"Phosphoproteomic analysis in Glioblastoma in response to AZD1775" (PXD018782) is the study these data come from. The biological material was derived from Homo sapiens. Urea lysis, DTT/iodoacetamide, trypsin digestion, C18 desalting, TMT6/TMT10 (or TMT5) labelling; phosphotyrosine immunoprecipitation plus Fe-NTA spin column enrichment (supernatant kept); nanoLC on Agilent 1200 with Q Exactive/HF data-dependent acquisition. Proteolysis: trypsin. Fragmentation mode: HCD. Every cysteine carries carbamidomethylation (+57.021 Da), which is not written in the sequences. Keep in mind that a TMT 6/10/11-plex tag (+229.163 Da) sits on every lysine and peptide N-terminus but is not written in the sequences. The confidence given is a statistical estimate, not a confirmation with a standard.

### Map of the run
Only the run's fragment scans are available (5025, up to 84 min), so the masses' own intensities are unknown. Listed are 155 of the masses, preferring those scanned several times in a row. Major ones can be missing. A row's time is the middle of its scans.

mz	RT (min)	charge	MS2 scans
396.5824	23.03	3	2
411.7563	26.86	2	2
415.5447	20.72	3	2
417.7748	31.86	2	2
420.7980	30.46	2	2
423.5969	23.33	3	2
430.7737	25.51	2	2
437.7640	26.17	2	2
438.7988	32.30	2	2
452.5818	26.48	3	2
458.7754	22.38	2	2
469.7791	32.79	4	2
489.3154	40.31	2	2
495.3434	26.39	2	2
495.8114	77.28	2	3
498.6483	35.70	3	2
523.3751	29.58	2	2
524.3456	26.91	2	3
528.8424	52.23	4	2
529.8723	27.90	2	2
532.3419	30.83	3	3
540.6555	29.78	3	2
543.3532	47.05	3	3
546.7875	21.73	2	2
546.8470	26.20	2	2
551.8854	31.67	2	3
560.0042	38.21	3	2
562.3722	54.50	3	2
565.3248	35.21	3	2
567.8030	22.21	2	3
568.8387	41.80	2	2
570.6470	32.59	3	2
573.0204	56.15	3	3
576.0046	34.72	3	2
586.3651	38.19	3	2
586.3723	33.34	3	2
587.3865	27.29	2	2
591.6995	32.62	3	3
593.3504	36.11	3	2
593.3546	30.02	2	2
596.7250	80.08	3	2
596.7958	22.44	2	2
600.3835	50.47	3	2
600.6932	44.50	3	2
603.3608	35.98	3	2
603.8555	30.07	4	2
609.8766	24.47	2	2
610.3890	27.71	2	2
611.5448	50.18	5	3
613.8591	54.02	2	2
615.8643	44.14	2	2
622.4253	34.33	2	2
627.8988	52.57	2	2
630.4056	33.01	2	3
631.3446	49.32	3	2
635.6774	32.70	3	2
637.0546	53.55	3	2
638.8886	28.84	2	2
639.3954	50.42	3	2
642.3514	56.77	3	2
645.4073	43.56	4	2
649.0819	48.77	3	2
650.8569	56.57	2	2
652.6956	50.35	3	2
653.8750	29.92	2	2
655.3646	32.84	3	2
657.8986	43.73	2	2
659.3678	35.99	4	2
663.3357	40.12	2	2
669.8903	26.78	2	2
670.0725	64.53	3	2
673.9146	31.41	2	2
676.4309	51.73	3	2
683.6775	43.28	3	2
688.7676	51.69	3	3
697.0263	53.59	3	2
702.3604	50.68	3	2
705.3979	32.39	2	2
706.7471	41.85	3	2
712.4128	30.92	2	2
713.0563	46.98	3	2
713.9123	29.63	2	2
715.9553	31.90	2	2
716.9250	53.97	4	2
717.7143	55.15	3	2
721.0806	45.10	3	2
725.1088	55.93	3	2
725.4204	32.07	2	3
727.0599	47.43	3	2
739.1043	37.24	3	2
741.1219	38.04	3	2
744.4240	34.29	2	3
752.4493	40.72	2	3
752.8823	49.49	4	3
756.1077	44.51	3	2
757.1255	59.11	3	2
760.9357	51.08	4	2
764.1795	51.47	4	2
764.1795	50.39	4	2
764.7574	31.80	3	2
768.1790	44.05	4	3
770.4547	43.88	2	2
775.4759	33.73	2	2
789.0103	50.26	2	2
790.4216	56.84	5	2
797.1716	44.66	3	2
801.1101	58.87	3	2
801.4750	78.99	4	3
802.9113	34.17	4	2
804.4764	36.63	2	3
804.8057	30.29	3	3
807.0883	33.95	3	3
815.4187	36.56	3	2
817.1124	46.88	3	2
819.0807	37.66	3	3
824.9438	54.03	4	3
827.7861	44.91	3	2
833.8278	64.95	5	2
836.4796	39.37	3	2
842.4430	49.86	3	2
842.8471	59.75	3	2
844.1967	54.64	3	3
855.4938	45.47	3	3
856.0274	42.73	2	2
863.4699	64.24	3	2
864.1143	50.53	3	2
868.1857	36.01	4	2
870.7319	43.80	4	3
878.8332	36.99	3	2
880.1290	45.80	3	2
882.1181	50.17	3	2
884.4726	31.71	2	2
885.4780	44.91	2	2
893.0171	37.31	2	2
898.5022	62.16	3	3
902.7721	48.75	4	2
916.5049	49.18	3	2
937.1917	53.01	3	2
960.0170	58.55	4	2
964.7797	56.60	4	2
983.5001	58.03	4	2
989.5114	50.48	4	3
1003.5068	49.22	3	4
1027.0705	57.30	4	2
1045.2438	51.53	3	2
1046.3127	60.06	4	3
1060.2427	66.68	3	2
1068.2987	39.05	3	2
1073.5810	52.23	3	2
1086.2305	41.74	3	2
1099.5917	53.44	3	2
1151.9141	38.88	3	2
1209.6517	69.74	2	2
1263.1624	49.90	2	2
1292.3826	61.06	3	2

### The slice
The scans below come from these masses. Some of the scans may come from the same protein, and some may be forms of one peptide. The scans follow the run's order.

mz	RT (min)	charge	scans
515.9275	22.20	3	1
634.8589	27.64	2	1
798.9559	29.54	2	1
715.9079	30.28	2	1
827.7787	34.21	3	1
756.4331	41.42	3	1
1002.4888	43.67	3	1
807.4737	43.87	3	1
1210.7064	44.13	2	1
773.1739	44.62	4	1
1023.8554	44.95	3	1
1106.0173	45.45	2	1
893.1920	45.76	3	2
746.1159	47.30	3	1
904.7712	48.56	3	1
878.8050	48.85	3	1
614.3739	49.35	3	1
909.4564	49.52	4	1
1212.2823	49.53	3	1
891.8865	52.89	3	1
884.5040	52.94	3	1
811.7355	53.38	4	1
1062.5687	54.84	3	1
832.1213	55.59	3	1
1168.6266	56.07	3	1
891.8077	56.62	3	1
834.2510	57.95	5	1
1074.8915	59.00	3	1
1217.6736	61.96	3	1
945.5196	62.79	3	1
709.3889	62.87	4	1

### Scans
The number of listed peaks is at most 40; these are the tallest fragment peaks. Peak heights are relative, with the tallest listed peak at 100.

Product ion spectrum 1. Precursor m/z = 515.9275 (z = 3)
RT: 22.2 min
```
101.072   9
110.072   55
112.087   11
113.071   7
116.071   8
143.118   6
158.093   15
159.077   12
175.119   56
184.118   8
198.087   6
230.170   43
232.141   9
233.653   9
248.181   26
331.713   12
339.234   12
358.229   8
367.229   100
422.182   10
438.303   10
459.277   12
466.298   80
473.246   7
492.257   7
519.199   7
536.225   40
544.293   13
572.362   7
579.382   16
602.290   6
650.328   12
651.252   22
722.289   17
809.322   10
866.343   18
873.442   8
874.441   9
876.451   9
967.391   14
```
Candidates: {"HVLTGSADNSCR": "almost certain"}
Marked peaks: 110.072 [imm H]; 112.087 [imm R-NH3]; 158.093 [y1-NH3+]; 159.077 [TG internal]; 175.119 [y1+]; 184.118 [b1++]; 230.170 [intact tag]; 233.653 [b2++]; 331.713 [b4-H2O++]; 339.234 [a1+]; 367.229 [b1+]; 422.182 [y3+]; 438.303 [a2+]; 466.298 [b2+]; 519.199 [y4-NH3+]; 536.225 [y4+]; 579.382 [b3+]; 651.252 [y5+]; 722.289 [y6+]; 809.322 [y7+]; 866.343 [y8+]; 967.391 [y9+]

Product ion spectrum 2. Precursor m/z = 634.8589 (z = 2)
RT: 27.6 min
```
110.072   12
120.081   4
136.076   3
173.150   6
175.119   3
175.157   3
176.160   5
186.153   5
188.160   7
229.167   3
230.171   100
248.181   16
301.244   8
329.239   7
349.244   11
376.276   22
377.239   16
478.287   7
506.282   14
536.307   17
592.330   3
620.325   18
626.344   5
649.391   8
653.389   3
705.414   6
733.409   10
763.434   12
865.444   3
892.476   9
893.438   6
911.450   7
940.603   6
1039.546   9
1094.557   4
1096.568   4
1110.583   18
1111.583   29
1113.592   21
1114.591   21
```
Candidates: not identified

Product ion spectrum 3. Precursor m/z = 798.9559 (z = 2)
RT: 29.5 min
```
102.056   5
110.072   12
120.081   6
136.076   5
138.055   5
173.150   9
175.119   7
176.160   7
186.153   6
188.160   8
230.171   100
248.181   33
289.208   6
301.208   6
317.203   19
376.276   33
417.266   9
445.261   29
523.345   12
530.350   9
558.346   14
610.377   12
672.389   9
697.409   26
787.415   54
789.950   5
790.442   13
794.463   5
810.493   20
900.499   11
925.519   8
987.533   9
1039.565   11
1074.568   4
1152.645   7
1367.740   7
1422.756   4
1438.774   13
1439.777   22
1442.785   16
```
Candidates: {"SQLNDISSFK": "almost certain"}
Marked peaks: 120.081 [imm F]; 230.171 [intact tag]; 289.208 [a1+]; 317.203 [b1+]; 376.276 [y1+]; 417.266 [a2+]; 445.261 [b2+]; 523.345 [y2+]; 530.350 [a3+]; 558.346 [b3+]; 610.377 [y3+]; 672.389 [b4+]; 697.409 [y4+]; 787.415 [b5+]; 789.950 [prec-H2O++]; 790.442 [prec-NH3++]; 810.493 [y5+]; 900.499 [b6+]; 925.519 [y6+]; 987.533 [b7+]; 1039.565 [y7+]; 1074.568 [b8+]; 1152.645 [y8+]

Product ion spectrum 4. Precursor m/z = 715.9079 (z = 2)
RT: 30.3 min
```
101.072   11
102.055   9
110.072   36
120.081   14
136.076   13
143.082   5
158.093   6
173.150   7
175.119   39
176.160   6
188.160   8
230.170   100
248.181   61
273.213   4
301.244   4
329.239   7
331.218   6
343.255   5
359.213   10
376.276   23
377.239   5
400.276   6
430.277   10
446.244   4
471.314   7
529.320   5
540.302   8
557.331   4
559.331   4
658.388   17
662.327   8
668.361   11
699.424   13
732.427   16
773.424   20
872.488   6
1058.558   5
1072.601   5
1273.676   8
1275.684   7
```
Candidates: {"ESIVDVEGVVR": "almost certain"}
Marked peaks: 102.055 [imm E]; 158.093 [y1-NH3+]; 175.119 [y1+]; 230.170 [intact tag]; 331.218 [a1+]; 359.213 [b1+]; 430.277 [y4+]; 446.244 [b2+]; 559.331 [b3+]; 773.424 [b5+]; 872.488 [b6+]; 1058.558 [b8+]; 1072.601 [y10+]

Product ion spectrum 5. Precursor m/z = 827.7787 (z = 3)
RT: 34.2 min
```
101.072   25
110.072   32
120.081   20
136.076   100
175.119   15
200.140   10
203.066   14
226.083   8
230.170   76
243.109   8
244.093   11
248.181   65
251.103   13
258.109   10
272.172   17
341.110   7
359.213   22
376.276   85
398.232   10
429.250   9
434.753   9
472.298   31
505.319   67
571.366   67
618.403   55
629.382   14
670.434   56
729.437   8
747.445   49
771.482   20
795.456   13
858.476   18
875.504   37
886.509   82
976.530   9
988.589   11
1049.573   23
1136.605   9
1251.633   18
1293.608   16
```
Candidates: {"EIVVTDYSDQNLQELEK": "almost certain"}
Marked peaks: 101.072 [imm Q]; 136.076 [imm Y]; 203.066 [SD internal]; 230.170 [intact tag]; 243.109 [QN internal]; 244.093 [DQ internal]; 251.103 [YS internal]; 258.109 [QE internal]; 359.213 [b1+]; 376.276 [y1+]; 429.250 [y5-H2O++]; 472.298 [b2+]; 505.319 [y2+]; 571.366 [b3+]; 618.403 [y3+]; 670.434 [b4+]; 729.437 [y4-H2O+]; 747.445 [y4+]; 771.482 [b5+]; 858.476 [y5-NH3+]; 875.504 [y5+]; 886.509 [b6+]; 988.589 [y6+]; 1049.573 [b7+]; 1136.605 [b8+]; 1251.633 [b9+]

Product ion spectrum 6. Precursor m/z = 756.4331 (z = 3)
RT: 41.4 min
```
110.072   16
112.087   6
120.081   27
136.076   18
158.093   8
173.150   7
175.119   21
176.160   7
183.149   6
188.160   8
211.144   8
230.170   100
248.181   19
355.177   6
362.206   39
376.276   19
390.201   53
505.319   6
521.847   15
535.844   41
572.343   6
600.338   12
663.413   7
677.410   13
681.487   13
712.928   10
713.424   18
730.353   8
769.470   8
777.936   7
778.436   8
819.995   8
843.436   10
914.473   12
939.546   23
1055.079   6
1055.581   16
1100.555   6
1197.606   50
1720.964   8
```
Candidates: {"CPLLKPWALTFSYGR": "almost certain"}
Marked peaks: 112.087 [imm R-NH3]; 120.081 [imm F]; 136.076 [imm Y]; 158.093 [y1-NH3+]; 175.119 [y1+]; 183.149 [PL-CO internal]; 211.144 [PL internal]; 230.170 [intact tag]; 355.177 [PWA internal]; 362.206 [a1+]; 390.201 [b1+]; 535.844 [b5++]; 572.343 [a3+]; 600.338 [b3+]; 677.410 [b7++]; 681.487 [PLLK internal]; 712.928 [b8++]; 713.424 [b4+]; 730.353 [y6+]; 769.470 [b9++]; 777.936 [y11++]; 778.436 [y11++ M+1]; 819.995 [b10++]; 843.436 [y7+]; 914.473 [y8+]; 939.546 [y14++]; 1100.555 [y9+]; 1197.606 [y10+]

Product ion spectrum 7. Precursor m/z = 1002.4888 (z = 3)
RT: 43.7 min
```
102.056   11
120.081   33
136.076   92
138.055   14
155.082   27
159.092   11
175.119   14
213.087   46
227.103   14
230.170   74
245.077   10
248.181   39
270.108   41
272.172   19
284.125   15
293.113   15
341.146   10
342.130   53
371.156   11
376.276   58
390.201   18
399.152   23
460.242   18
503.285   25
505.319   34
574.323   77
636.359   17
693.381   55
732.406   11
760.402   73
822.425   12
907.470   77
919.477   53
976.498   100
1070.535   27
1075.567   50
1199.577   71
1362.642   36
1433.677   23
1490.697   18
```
Candidates: {"CLAWFYEYAGPDEVVGPEGMEK": "almost certain"}
Marked peaks: 102.056 [imm E]; 120.081 [imm F]; 136.076 [imm Y]; 155.082 [GP internal]; 159.092 [imm W]; 213.087 [PD internal]; 227.103 [PE internal]; 230.170 [intact tag]; 245.077 [DE internal]; 270.108 [GPD internal]; 284.125 [GPE internal]; 293.113 [YE internal]; 341.146 [AGPD internal]; 342.130 [PDE internal]; 376.276 [y1+]; 390.201 [b1+]; 399.152 [GPDE internal]; 460.242 [y6++]; 503.285 [b2+]; 505.319 [y2+]; 574.323 [b3+]; 636.359 [y3+]; 693.381 [y4+]; 732.406 [a4+]; 760.402 [b4+]; 822.425 [y5+]; 907.470 [b5+]; 919.477 [y6+]; 976.498 [y7+]; 1070.535 [b6+]; 1075.567 [y8+]; 1199.577 [b7+]; 1362.642 [b8+]; 1433.677 [b9+]; 1490.697 [b10+]

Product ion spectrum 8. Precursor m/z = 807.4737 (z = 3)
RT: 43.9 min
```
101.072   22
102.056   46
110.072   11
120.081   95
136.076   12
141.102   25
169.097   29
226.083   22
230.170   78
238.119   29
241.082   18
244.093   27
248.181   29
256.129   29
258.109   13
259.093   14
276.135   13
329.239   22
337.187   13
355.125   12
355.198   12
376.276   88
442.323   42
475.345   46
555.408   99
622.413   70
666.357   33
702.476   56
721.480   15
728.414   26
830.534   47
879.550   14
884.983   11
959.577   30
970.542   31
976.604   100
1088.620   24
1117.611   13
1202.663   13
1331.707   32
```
Candidates: {"VLIFQEENEIPASVFVK": "highly likely"}
Marked peaks: 101.072 [imm Q]; 102.056 [imm E]; 120.081 [imm F]; 141.102 [PA-CO internal]; 169.097 [PA internal]; 226.083 [EN-H2O internal]; 230.170 [intact tag]; 238.119 [PAS-H2O internal]; 241.082 [EE-H2O internal]; 244.093 [EN internal]; 256.129 [PAS internal]; 258.109 [QE internal]; 259.093 [EE internal]; 276.135 [FQ internal]; 329.239 [b1+]; 355.198 [PASV internal]; 376.276 [y1+]; 442.323 [b2+]; 475.345 [y2+]; 555.408 [b3+]; 622.413 [y3+]; 702.476 [b4+]; 721.480 [y4+]; 830.534 [b5+]; 879.550 [y6+]; 959.577 [b6+]; 976.604 [y7+]; 1088.620 [b7+]; 1202.663 [b8+]; 1331.707 [b9+]

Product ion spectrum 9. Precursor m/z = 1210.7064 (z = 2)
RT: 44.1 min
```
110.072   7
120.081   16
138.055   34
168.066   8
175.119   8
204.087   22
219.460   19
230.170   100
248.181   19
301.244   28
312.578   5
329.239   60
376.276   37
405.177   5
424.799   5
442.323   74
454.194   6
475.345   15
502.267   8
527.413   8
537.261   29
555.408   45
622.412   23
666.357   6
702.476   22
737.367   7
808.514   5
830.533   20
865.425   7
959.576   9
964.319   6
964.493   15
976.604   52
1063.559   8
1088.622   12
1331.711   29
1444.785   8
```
The same neutral mass as scan 8, in a different charge state and at about the same time. Shared peaks include that scan's b5+, b6+, b7+, b9+, y1+, y2+, y3+ and y7+.
Candidates: {"VLIFQEENEIPASVFVK": "almost certain"}
Marked peaks: 120.081 [imm F]; 230.170 [intact tag]; 301.244 [a1+]; 329.239 [b1+]; 376.276 [y1+]; 405.177 [FQE internal]; 442.323 [b2+]; 475.345 [y2+]; 502.267 [PASVF internal]; 527.413 [a3+]; 555.408 [b3+]; 622.412 [y3+]; 702.476 [b4+]; 808.514 [y5+]; 830.533 [b5+]; 959.576 [b6+]; 976.604 [y7+]; 1088.622 [b7+]; 1331.711 [b9+]; 1444.785 [b10+]

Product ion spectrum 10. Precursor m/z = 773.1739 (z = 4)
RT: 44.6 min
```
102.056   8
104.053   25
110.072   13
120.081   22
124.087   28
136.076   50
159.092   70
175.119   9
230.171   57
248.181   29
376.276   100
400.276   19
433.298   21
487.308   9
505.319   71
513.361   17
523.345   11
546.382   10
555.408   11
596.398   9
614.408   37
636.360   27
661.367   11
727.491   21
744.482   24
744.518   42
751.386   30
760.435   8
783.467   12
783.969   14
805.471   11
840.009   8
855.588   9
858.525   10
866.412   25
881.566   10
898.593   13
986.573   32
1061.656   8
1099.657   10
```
Candidates: {"GIIAS(ph)SVGTILKSCGLHVTS(ph)IK at M+1": "less likely", "GPHGRSNGASSHKPGSSPSSPREK at M+1": "less likely", "GIIAS(ph)SVGTILKSCGLHVT(ph)SIK at M+1": "less likely"}
Marked peaks, taking the likeliest candidate: 110.072 [imm H]; 230.171 [intact tag]; 376.276 [y1+]; 400.276 [b2+]; 513.361 [b3+]

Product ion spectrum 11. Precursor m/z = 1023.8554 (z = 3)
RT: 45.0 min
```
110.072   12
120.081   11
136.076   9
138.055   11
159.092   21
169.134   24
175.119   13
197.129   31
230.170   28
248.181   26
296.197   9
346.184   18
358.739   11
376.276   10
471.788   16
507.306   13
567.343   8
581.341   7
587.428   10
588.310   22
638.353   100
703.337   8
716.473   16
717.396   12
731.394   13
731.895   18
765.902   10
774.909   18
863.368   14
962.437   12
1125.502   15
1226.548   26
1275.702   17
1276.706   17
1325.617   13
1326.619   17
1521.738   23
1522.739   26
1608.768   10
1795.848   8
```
Candidates: {"KEPEAFDWSPVVTYVCDLEGNR": "almost certain"}
Marked peaks: 120.081 [imm F]; 136.076 [imm Y]; 159.092 [imm W]; 169.134 [PV-CO internal]; 175.119 [y1+]; 197.129 [PV internal]; 230.170 [intact tag]; 296.197 [PVV internal]; 346.184 [y3+]; 358.739 [b2++]; 471.788 [b4++]; 507.306 [b5++]; 587.428 [b1+]; 588.310 [y5+]; 638.353 [b7++]; 703.337 [y6+]; 716.473 [b2+]; 731.394 [b8++]; 731.895 [b8++ M+1]; 765.902 [b9-H2O++]; 774.909 [b9++]; 863.368 [y7+]; 962.437 [y8+]; 1125.502 [y9+]; 1226.548 [y10+]; 1275.702 [b7+]; 1276.706 [b7+ M+1]; 1325.617 [y11+]; 1326.619 [y11+ M+1]; 1521.738 [y13+]; 1522.739 [y13+ M+1]; 1608.768 [y14+]

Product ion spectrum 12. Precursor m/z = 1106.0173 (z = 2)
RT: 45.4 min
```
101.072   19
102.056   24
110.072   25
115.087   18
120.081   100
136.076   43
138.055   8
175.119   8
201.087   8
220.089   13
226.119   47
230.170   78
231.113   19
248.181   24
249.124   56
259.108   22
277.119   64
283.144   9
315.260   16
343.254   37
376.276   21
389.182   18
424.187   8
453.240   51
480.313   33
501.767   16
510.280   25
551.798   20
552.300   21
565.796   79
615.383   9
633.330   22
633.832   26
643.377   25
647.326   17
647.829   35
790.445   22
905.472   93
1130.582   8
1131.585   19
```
Candidates: {"IHYFDPQYFEFEFEA": "more likely than not"}
Marked peaks: 101.072 [imm Q]; 102.056 [imm E]; 110.072 [imm H]; 120.081 [imm F]; 136.076 [imm Y]; 201.087 [y2-H2O+]; 226.119 [PQ internal]; 230.170 [intact tag]; 249.124 [FE-CO internal]; 259.108 [FE-H2O internal]; 277.119 [FE internal]; 315.260 [a1+]; 343.254 [b1+]; 389.182 [PQY internal]; 424.187 [FEF internal]; 480.313 [b2+]; 565.796 [b7++]; 615.383 [a3+]; 643.377 [b3+]; 647.326 [b8++]; 790.445 [b4+]; 905.472 [b5+]; 1130.582 [b7+]

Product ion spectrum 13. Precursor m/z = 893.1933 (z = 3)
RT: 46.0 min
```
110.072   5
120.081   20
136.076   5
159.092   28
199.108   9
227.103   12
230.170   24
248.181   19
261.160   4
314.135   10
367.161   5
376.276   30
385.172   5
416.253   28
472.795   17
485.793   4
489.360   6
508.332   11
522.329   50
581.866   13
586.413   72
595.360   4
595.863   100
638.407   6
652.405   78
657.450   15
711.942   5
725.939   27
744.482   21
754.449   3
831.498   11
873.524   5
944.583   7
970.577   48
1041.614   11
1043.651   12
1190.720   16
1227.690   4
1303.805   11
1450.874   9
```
Candidates: {"KEDLVFIFWAPESAPLK": "almost certain"}
Marked peaks: 120.081 [imm F]; 159.092 [imm W]; 199.108 [PE-CO internal]; 227.103 [PE internal]; 230.170 [intact tag]; 261.160 [FI internal]; 314.135 [PES internal]; 376.276 [y1+]; 385.172 [APES internal]; 416.253 [b3++]; 472.795 [b4++]; 485.793 [y7++]; 489.360 [y2+]; 522.329 [b5++]; 586.413 [y3+]; 595.863 [b6++]; 652.405 [b7++]; 657.450 [y4+]; 725.939 [b8++]; 744.482 [y5+]; 831.498 [b3+]; 873.524 [y6+]; 944.583 [b4+]; 970.577 [y7+]; 1041.614 [y8+]; 1043.651 [b5+]; 1190.720 [b6+]; 1227.690 [y9+]; 1303.805 [b7+]; 1450.874 [b8+]

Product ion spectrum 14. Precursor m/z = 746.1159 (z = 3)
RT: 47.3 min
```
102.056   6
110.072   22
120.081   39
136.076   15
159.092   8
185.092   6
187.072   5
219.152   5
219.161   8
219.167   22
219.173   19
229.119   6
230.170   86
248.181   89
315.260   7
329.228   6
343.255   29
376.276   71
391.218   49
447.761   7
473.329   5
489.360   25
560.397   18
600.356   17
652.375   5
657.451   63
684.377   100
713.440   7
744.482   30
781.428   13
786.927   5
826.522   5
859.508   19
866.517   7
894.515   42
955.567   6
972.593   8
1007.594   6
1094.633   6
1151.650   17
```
Candidates: {"LPEDPLLSGLLDSPALK": "almost certain"}
Marked peaks: 102.056 [imm E]; 185.092 [SP internal]; 229.119 [LD internal]; 230.170 [intact tag]; 315.260 [a1+]; 329.228 [y4++]; 343.255 [b1+]; 376.276 [y1+]; 489.360 [y2+]; 560.397 [y3+]; 657.451 [y4+]; 684.377 [b4+]; 744.482 [y5+]; 781.428 [b5+]; 859.508 [y6+]; 866.517 [a6+]; 894.515 [b6+]; 955.567 [y7-NH3+]; 972.593 [y7+]; 1007.594 [b7+]; 1094.633 [b8+]; 1151.650 [b9+]

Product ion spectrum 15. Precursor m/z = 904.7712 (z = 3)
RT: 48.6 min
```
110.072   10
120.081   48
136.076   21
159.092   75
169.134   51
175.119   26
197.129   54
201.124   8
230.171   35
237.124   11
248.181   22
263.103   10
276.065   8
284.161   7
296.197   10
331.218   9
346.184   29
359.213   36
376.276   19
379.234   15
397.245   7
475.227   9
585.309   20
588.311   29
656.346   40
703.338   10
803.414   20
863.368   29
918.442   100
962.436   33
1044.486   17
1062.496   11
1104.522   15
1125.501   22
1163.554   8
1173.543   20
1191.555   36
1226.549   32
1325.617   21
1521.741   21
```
Compared with scan 11, this peptide measures about 357.25 Da lighter. Recurring here: that scan's y5+, y6+, y7+, y8+, y9+, y10+, y11+ and y13+. Shifted by that mass: that scan's b2+ to 359.213 (b1+ here), b7+ to 918.442 (b6+ here).
Candidates: {"EPEAFDWSPVVTYVCDLEGNR": "almost certain"}
Marked peaks: 120.081 [imm F]; 136.076 [imm Y]; 159.092 [imm W]; 169.134 [PV-CO internal]; 175.119 [y1+]; 197.129 [PV internal]; 201.124 [VT internal]; 230.171 [intact tag]; 263.103 [FD internal]; 276.065 [CD internal]; 284.161 [SPV internal]; 296.197 [PVV internal]; 331.218 [a1+]; 346.184 [y3+]; 359.213 [b1+]; 397.245 [PVVT internal]; 475.227 [y4+]; 585.309 [b3+]; 588.311 [y5+]; 656.346 [b4+]; 703.338 [y6+]; 803.414 [b5+]; 863.368 [y7+]; 918.442 [b6+]; 962.436 [y8+]; 1104.522 [b7+]; 1125.501 [y9+]; 1163.554 [a8+]; 1173.543 [b8-H2O+]; 1191.555 [b8+]; 1226.549 [y10+]; 1325.617 [y11+]; 1521.741 [y13+]

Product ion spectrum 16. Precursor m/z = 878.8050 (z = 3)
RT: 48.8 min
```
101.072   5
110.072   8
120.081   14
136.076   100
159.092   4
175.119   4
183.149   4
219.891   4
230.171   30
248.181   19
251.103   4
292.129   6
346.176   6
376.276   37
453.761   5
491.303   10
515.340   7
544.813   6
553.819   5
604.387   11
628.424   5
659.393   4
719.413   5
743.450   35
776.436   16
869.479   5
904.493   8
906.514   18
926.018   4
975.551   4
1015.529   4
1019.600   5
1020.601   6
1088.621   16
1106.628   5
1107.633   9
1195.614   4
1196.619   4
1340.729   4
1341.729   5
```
Candidates: {"VSVLDYLSYAVYQQGDLDK": "almost certain"}
Marked peaks: 101.072 [imm Q]; 136.076 [imm Y]; 230.171 [intact tag]; 251.103 [SY internal]; 292.129 [YQ internal]; 376.276 [y1+]; 491.303 [y2+]; 515.340 [b3+]; 604.387 [y3+]; 628.424 [b4+]; 719.413 [y4+]; 743.450 [b5+]; 776.436 [y5+]; 904.493 [y6+]; 906.514 [b6+]; 1015.529 [y7-NH3+]; 1019.600 [b7+]; 1020.601 [b7+ M+1]; 1088.621 [b8-H2O+]; 1106.628 [b8+]; 1195.614 [y8+]; 1196.619 [y8+ M+1]; 1340.729 [b10+]; 1341.729 [b10+ M+1]

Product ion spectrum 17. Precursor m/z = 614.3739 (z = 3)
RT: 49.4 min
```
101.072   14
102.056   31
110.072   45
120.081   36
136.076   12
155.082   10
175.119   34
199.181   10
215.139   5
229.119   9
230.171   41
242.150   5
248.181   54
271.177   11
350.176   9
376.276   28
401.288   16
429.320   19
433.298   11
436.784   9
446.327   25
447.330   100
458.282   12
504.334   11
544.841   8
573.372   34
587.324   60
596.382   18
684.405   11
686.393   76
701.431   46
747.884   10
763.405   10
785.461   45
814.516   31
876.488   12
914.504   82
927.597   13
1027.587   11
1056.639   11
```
Candidates: {"EVEVVEIIQATIIR": "almost certain"}
Marked peaks: 101.072 [imm Q]; 102.056 [imm E]; 175.119 [y1+]; 215.139 [TI internal]; 229.119 [VE internal]; 230.171 [intact tag]; 242.150 [IQ internal]; 271.177 [y2-NH3+]; 401.288 [y3+]; 458.282 [b2+]; 573.372 [y5+]; 587.324 [b3+]; 684.405 [y6-NH3+]; 686.393 [b4+]; 701.431 [y6+]; 785.461 [b5+]; 814.516 [y7+]; 914.504 [b6+]; 927.597 [y8+]; 1027.587 [b7+]; 1056.639 [y9+]

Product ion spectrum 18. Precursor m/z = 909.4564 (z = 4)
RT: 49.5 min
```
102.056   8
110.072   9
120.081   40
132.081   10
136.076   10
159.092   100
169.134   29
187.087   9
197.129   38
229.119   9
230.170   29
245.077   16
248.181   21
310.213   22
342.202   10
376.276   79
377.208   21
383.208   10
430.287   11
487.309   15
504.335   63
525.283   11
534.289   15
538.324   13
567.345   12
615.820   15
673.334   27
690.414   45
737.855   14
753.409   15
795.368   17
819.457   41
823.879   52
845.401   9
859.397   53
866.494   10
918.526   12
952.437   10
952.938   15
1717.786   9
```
Candidates: {"TVHADLSNYDEDGAWPVLLDEFVEWQK": "almost certain"}
Marked peaks: 102.056 [imm E]; 110.072 [imm H]; 120.081 [imm F]; 136.076 [imm Y]; 159.092 [imm W]; 169.134 [PV-CO internal]; 197.129 [PV internal]; 229.119 [DL internal]; 230.170 [intact tag]; 245.077 [DE internal]; 310.213 [PVL internal]; 342.202 [LLD internal]; 376.276 [y1+]; 377.208 [b5++]; 383.208 [WPV internal]; 430.287 [b2+]; 487.309 [y2-NH3+]; 504.335 [y2+]; 525.283 [b8-H2O++]; 534.289 [b8++]; 538.324 [PVLLD internal]; 567.345 [b3+]; 615.820 [b9++]; 673.334 [b10++]; 690.414 [y3+]; 737.855 [b11++]; 753.409 [b5+]; 795.368 [b12++]; 819.457 [y4+]; 823.879 [b13++]; 859.397 [b14++]; 866.494 [b6+]; 918.526 [y5+]; 952.437 [b15++]; 952.938 [b15++ M+1]; 1717.786 [b14+]

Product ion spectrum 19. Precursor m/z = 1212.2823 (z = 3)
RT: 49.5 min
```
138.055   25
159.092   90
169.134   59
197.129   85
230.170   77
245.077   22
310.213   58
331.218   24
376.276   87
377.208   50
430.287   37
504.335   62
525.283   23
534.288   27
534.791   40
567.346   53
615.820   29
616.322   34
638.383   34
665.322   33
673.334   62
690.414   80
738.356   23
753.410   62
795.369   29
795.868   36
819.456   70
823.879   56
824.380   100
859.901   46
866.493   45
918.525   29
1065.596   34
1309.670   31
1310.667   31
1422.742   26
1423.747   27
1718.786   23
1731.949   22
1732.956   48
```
The same neutral mass as scan 18, at another charge and at about the same time. Shared peaks include that scan's b10++, b12++, b13++, y1+, y2+, y3+, y4+ and y5+.
Candidates: {"TVHADLSNYDEDGAWPVLLDEFVEWQK": "almost certain"}
Marked peaks: 159.092 [imm W]; 169.134 [PV-CO internal]; 197.129 [PV internal]; 230.170 [intact tag]; 245.077 [DE internal]; 310.213 [PVL internal]; 331.218 [b1+]; 376.276 [y1+]; 377.208 [b5++]; 430.287 [b2+]; 504.335 [y2+]; 525.283 [b8-H2O++]; 534.288 [b8++]; 567.346 [b3+]; 615.820 [b9++]; 616.322 [b9++ M+1]; 638.383 [b4+]; 673.334 [b10++]; 690.414 [y3+]; 753.410 [b5+]; 795.369 [b12++]; 795.868 [b12++ M+1]; 819.456 [y4+]; 823.879 [b13++]; 824.380 [b13++ M+1]; 866.493 [b6+]; 918.525 [y5+]; 1065.596 [y6+]; 1309.670 [y8+]; 1310.667 [y8+ M+1]; 1422.742 [y9+]; 1423.747 [y9+ M+1]; 1731.949 [y12+]

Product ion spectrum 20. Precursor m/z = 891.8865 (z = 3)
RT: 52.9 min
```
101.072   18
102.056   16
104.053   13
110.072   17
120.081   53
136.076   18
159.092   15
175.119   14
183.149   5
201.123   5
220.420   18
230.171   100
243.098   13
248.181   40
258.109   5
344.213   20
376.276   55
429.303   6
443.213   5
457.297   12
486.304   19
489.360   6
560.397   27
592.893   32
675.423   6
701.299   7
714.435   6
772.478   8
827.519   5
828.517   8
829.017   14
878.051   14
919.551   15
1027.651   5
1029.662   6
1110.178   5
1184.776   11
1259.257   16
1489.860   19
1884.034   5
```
Candidates: {"NLGSLLKPGGFLVIMDALK": "almost certain"}
Marked peaks: 104.053 [imm M]; 120.081 [imm F]; 201.123 [SL internal]; 230.171 [intact tag]; 344.213 [b1+]; 376.276 [y1+]; 429.303 [a2+]; 457.297 [b2+]; 489.360 [y2+]; 560.397 [y3+]; 592.893 [b7++]; 675.423 [y4+]; 714.435 [b5+]; 827.519 [b6+]; 828.517 [b12++]; 829.017 [b12++ M+1]; 878.051 [b13++]; 919.551 [y6+]; 1184.776 [b7+]; 1489.860 [y12+]

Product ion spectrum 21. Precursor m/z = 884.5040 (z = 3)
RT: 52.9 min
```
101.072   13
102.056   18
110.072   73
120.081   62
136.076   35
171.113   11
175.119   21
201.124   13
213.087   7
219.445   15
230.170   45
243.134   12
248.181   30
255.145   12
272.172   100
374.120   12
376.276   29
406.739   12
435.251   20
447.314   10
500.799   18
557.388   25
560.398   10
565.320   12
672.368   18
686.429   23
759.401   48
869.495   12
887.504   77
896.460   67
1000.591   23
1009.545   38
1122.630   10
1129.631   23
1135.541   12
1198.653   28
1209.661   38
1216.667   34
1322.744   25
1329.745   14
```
Candidates: {"TLLEGSGLESIISIIHSSLAEPR": "almost certain"}
Marked peaks: 102.056 [imm E]; 110.072 [imm H]; 171.113 [GL internal]; 175.119 [y1+]; 201.124 [SI internal]; 230.170 [intact tag]; 243.134 [LE internal]; 255.145 [y2-NH3+]; 272.172 [y2+]; 557.388 [b3+]; 672.368 [y6+]; 686.429 [b4+]; 759.401 [y7+]; 869.495 [b7-H2O+]; 887.504 [b7+]; 896.460 [y8+]; 1000.591 [b8+]; 1009.545 [y9+]; 1122.630 [y10+]; 1129.631 [b9+]; 1198.653 [b10-H2O+]; 1209.661 [y11+]; 1216.667 [b10+]; 1322.744 [y12+]; 1329.745 [b11+]

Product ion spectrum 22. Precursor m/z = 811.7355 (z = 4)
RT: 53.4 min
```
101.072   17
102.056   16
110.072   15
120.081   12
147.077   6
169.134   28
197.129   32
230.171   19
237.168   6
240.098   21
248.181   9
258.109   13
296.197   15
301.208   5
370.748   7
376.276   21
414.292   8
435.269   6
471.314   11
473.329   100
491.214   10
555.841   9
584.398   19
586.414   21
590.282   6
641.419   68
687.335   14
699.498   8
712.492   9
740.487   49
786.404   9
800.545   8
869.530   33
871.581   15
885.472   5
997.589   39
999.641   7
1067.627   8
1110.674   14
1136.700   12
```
Candidates: {"ALGLGVEQLPVVFEDVVLHQATILPK": "almost certain"}
Marked peaks: 101.072 [imm Q]; 102.056 [imm E]; 110.072 [imm H]; 120.081 [imm F]; 169.134 [PV-CO internal]; 197.129 [PV internal]; 230.171 [intact tag]; 237.168 [y2++]; 240.098 [EQ-H2O internal]; 258.109 [EQ internal]; 296.197 [PVV internal]; 301.208 [b1+]; 376.276 [y1+]; 414.292 [b2+]; 471.314 [b3+]; 473.329 [y2+]; 491.214 [VFED internal]; 584.398 [b4+]; 586.414 [y3+]; 641.419 [b5+]; 687.335 [PVVFED internal]; 699.498 [y4+]; 712.492 [a6+]; 740.487 [b6+]; 800.545 [y5+]; 869.530 [b7+]; 871.581 [y6+]; 997.589 [b8+]; 999.641 [y7+]; 1067.627 [y17++]; 1110.674 [b9+]; 1136.700 [y8+]

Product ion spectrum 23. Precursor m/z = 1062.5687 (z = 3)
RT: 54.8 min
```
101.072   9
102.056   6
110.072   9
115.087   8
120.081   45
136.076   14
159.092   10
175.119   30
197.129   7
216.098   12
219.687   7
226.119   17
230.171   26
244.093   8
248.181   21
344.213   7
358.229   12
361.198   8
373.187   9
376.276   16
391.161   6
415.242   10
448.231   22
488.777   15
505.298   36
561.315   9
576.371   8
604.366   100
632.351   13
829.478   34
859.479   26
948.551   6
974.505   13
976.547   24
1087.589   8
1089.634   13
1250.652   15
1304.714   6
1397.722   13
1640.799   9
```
Candidates: {"QFVPQFISQLQNEFYLDQVALSWR": "highly likely"}
Marked peaks: 101.072 [imm Q]; 102.056 [imm E]; 120.081 [imm F]; 136.076 [imm Y]; 159.092 [imm W]; 175.119 [y1+]; 197.129 [VP internal]; 216.098 [SQ internal]; 226.119 [PQ internal]; 230.171 [intact tag]; 244.093 [NE internal]; 358.229 [b1+]; 361.198 [y2+]; 373.187 [PQF internal]; 391.161 [NEF internal]; 448.231 [y3+]; 505.298 [b2+]; 561.315 [y4+]; 576.371 [a3+]; 604.366 [b3+]; 632.351 [y5+]; 829.478 [b5+]; 859.479 [y7+]; 948.551 [a6+]; 974.505 [y8+]; 976.547 [b6+]; 1087.589 [y9+]; 1089.634 [b7+]; 1250.652 [y10+]; 1304.714 [b9+]; 1397.722 [y11+]; 1640.799 [y13+]

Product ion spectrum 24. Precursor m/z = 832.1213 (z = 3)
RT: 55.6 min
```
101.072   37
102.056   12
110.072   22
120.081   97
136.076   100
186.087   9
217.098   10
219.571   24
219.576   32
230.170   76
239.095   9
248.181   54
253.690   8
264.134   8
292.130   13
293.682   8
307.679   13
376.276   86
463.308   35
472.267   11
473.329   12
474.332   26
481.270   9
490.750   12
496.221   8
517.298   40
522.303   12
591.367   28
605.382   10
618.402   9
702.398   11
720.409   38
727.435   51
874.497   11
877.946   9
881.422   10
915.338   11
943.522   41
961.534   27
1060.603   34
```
Candidates: {"TWPLFSVFYQYLEQSK": "almost certain"}
Marked peaks: 101.072 [imm Q]; 102.056 [imm E]; 120.081 [imm F]; 136.076 [imm Y]; 230.170 [intact tag]; 264.134 [YQ-CO internal]; 292.130 [YQ internal]; 376.276 [y1+]; 463.308 [y2+]; 517.298 [b2+]; 591.367 [y3+]; 702.398 [y4-H2O+]; 720.409 [y4+]; 727.435 [b4+]; 874.497 [b5+]; 943.522 [b6-H2O+]; 961.534 [b6+]; 1060.603 [b7+]

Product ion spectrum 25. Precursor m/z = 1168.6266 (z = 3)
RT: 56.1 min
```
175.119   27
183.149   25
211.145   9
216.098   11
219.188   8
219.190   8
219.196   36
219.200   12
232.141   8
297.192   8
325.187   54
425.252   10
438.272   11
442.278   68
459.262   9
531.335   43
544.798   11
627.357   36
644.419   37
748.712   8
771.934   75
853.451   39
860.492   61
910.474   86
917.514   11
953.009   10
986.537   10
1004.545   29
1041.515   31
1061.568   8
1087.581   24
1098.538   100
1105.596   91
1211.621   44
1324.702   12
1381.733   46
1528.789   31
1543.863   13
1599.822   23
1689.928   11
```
Candidates: {"STLITDGSTPINLFNTAFGLLGMGPEGQPLGR": "almost certain"}
Marked peaks: 175.119 [y1+]; 183.149 [PI-CO internal]; 211.145 [PI internal]; 216.098 [NT internal]; 232.141 [y2+]; 325.187 [PIN internal]; 425.252 [y4-NH3+]; 438.272 [PINL internal]; 442.278 [y4+]; 531.335 [b3+]; 627.357 [y6+]; 644.419 [b4+]; 853.451 [y8+]; 860.492 [b6+]; 910.474 [y9+]; 917.514 [b7+]; 986.537 [b8-H2O+]; 1004.545 [b8+]; 1041.515 [y10+]; 1087.581 [b9-H2O+]; 1098.538 [y11+]; 1105.596 [b9+]; 1211.621 [y12+]; 1324.702 [y13+]; 1381.733 [y14+]; 1528.789 [y15+]; 1599.822 [y16+]; 1689.928 [b14+]

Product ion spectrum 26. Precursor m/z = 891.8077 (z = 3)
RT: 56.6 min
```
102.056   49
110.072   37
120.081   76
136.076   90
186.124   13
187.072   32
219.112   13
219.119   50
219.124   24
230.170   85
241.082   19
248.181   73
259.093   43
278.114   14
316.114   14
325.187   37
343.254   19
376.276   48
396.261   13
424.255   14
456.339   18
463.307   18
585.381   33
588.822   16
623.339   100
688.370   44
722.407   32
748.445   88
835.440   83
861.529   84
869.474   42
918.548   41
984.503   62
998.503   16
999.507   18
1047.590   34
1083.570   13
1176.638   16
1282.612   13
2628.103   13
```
Candidates: {"IIEYIGEEEATLVDFVCSK": "almost certain"}
Marked peaks: 102.056 [imm E]; 120.081 [imm F]; 136.076 [imm Y]; 187.072 [GE internal]; 230.170 [intact tag]; 241.082 [EE-H2O internal]; 259.093 [EE internal]; 316.114 [GEE internal]; 343.254 [b1+]; 376.276 [y1+]; 456.339 [b2+]; 463.307 [y2+]; 585.381 [b3+]; 623.339 [y3+]; 722.407 [y4+]; 748.445 [b4+]; 861.529 [b5+]; 869.474 [y5+]; 918.548 [b6+]; 984.503 [y6+]; 1047.590 [b7+]; 1083.570 [y7+]; 1176.638 [b8+]

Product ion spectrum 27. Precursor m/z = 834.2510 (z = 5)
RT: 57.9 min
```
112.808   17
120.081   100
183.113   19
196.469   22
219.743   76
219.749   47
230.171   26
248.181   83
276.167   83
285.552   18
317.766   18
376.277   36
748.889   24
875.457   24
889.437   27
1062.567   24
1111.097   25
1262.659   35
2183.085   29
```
Candidates: {"FEAPEALFQPHLINVEGVGVAELLFNTIQAADIDTR": "about even"}
Marked peaks: 120.081 [imm F]; 230.171 [intact tag]; 276.167 [y2+]; 748.889 [b11++]; 889.437 [y8+]; 1111.097 [b18++]; 1262.659 [b9+]

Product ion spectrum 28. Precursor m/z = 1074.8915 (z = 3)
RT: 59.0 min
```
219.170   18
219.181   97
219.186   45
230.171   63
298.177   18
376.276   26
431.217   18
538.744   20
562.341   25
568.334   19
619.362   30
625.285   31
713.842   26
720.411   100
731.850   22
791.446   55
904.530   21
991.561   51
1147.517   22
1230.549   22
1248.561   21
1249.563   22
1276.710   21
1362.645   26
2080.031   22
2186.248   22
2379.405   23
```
Candidates: {"MQDLDEDATLTQLATAWVSLATGGEK": "highly likely"}
Marked peaks: 230.171 [intact tag]; 376.276 [y1+]; 562.341 [y3+]; 619.362 [y4+]; 720.411 [y5+]; 791.446 [y6+]; 904.530 [y7+]; 991.561 [y8+]; 1147.517 [b8+]; 1230.549 [b9-H2O+]; 1248.561 [b9+]; 1249.563 [b9+ M+1]; 1276.710 [y10+]

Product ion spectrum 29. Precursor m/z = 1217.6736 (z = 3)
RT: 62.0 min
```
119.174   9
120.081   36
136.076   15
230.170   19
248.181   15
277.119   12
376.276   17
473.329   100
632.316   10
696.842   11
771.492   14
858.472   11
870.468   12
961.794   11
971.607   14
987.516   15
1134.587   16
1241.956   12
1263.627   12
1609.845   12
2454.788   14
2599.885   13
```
Candidates: {"LEGLTDEFEELEFLSTINVGLTSIANLPK": "highly likely"}
Marked peaks: 120.081 [imm F]; 230.170 [intact tag]; 277.119 [EF internal]; 376.276 [y1+]; 473.329 [y2+]; 771.492 [y5+]; 858.472 [b6+]; 971.607 [y7+]; 987.516 [b7+]; 1134.587 [b8+]; 1263.627 [b9+]

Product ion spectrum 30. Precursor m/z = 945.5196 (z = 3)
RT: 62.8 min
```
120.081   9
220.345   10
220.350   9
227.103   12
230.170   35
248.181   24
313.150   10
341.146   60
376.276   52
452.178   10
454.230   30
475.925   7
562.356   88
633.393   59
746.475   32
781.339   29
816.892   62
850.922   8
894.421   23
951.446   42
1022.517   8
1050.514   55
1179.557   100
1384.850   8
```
Candidates: {"FCEDIGVEPENIIMLVLAWK": "highly likely"}
Marked peaks: 120.081 [imm F]; 227.103 [EP internal]; 230.170 [intact tag]; 341.146 [PEN internal]; 376.276 [y1+]; 454.230 [PENI internal]; 562.356 [y2+]; 633.393 [y3+]; 746.475 [y4+]; 781.339 [b4+]; 894.421 [b5+]; 951.446 [b6+]; 1022.517 [a7+]; 1050.514 [b7+]; 1179.557 [b8+]

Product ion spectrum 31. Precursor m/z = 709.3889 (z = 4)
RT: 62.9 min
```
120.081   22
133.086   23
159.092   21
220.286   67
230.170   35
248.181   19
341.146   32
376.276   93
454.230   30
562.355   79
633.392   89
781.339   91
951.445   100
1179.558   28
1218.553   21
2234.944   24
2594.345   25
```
The same neutral mass as scan 30, at another charge and at about the same time. Recurring here: that scan's b4+, b6+, b8+, y1+, y2+ and y3+.
Candidates: {"FCEDIGVEPENIIMLVLAWK": "highly likely"}
Marked peaks: 120.081 [imm F]; 159.092 [imm W]; 230.170 [intact tag]; 341.146 [PEN internal]; 376.276 [y1+]; 454.230 [PENI internal]; 562.355 [y2+]; 633.392 [y3+]; 781.339 [b4+]; 951.445 [b6+]; 1179.558 [b8+]

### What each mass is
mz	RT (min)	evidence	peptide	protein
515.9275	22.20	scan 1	HVLTGSADNSCR	EIF3I
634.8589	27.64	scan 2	unassigned	-
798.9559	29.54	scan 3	SQLNDISSFK	DCUN1D5
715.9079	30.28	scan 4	ESIVDVEGVVR	DARS1
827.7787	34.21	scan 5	EIVVTDYSDQNLQELEK	NNMT
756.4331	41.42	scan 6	CPLLKPWALTFSYGR	ALDOA
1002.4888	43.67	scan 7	CLAWFYEYAGPDEVVGPEGMEK	DCUN1D5
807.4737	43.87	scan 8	VLIFQEENEIPASVFVK	CAVIN2
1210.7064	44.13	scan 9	VLIFQEENEIPASVFVK	CAVIN2
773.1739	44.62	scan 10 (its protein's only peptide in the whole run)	GIIAS(ph)SVGTILKSCGLHVTS(ph)IK at M+1 (only a guess)	CTPS1, if the peptide is right (rests on one peptide)
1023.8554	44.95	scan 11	KEPEAFDWSPVVTYVCDLEGNR	NNMT
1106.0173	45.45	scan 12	IHYFDPQYFEFEFEA (uncertain)	EIF3I, if the peptide is right
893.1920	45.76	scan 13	KEDLVFIFWAPESAPLK	CFL1 (or a close relative)
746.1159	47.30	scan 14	LPEDPLLSGLLDSPALK	FASN
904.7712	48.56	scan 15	EPEAFDWSPVVTYVCDLEGNR	NNMT
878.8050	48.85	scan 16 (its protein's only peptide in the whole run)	VSVLDYLSYAVYQQGDLDK	P4HA1 (rests on one peptide)
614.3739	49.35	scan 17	EVEVVEIIQATIIR	MVP
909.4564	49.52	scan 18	TVHADLSNYDEDGAWPVLLDEFVEWQK	DCUN1D5
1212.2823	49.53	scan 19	TVHADLSNYDEDGAWPVLLDEFVEWQK	DCUN1D5
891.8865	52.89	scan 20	NLGSLLKPGGFLVIMDALK	NNMT
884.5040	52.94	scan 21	TLLEGSGLESIISIIHSSLAEPR	FASN
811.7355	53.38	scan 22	ALGLGVEQLPVVFEDVVLHQATILPK	FASN
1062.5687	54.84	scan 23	QFVPQFISQLQNEFYLDQVALSWR	COL6A2
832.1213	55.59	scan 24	TWPLFSVFYQYLEQSK	DCUN1D5
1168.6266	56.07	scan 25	STLITDGSTPINLFNTAFGLLGMGPEGQPLGR	MVP
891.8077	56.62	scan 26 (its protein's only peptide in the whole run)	IIEYIGEEEATLVDFVCSK	RBM25 (rests on one peptide)
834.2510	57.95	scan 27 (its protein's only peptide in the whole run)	FEAPEALFQPHLINVEGVGVAELLFNTIQAADIDTR (uncertain)	ACTR2, if the peptide is right (rests on one peptide)
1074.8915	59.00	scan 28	MQDLDEDATLTQLATAWVSLATGGEK	COPE
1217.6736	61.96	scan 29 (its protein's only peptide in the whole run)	LEGLTDEFEELEFLSTINVGLTSIANLPK	ANP32A (rests on one peptide)
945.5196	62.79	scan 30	FCEDIGVEPENIIMLVLAWK	DCUN1D5
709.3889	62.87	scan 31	FCEDIGVEPENIIMLVLAWK	DCUN1D5

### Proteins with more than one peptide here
- Scans 3, 7, 18, 19, 24, 30 and 31: 5 peptides of DCN1-like protein 5 (DCUN1D5, Q9BTE7). These scans cover residues 51-92, 130-139, 173-188 and 206-232 of its 237 residues.
- Scans 5, 11, 15 and 20: 4 peptides of Nicotinamide N-methyltransferase (NNMT, P40261). These scans cover residues 80-96, 100-121 and 182-200 of its 264 residues.
- Scans 14, 21 and 22: 3 peptides of Fatty acid synthase (FASN, P49327). These scans cover residues 902-927, 1209-1225 and 2483-2505 of its 2511 residues.
- Scans 17 and 25: 2 peptides of Major vault protein (MVP, Q14764). These scans cover residues 156-169 and 829-860 of its 893 residues.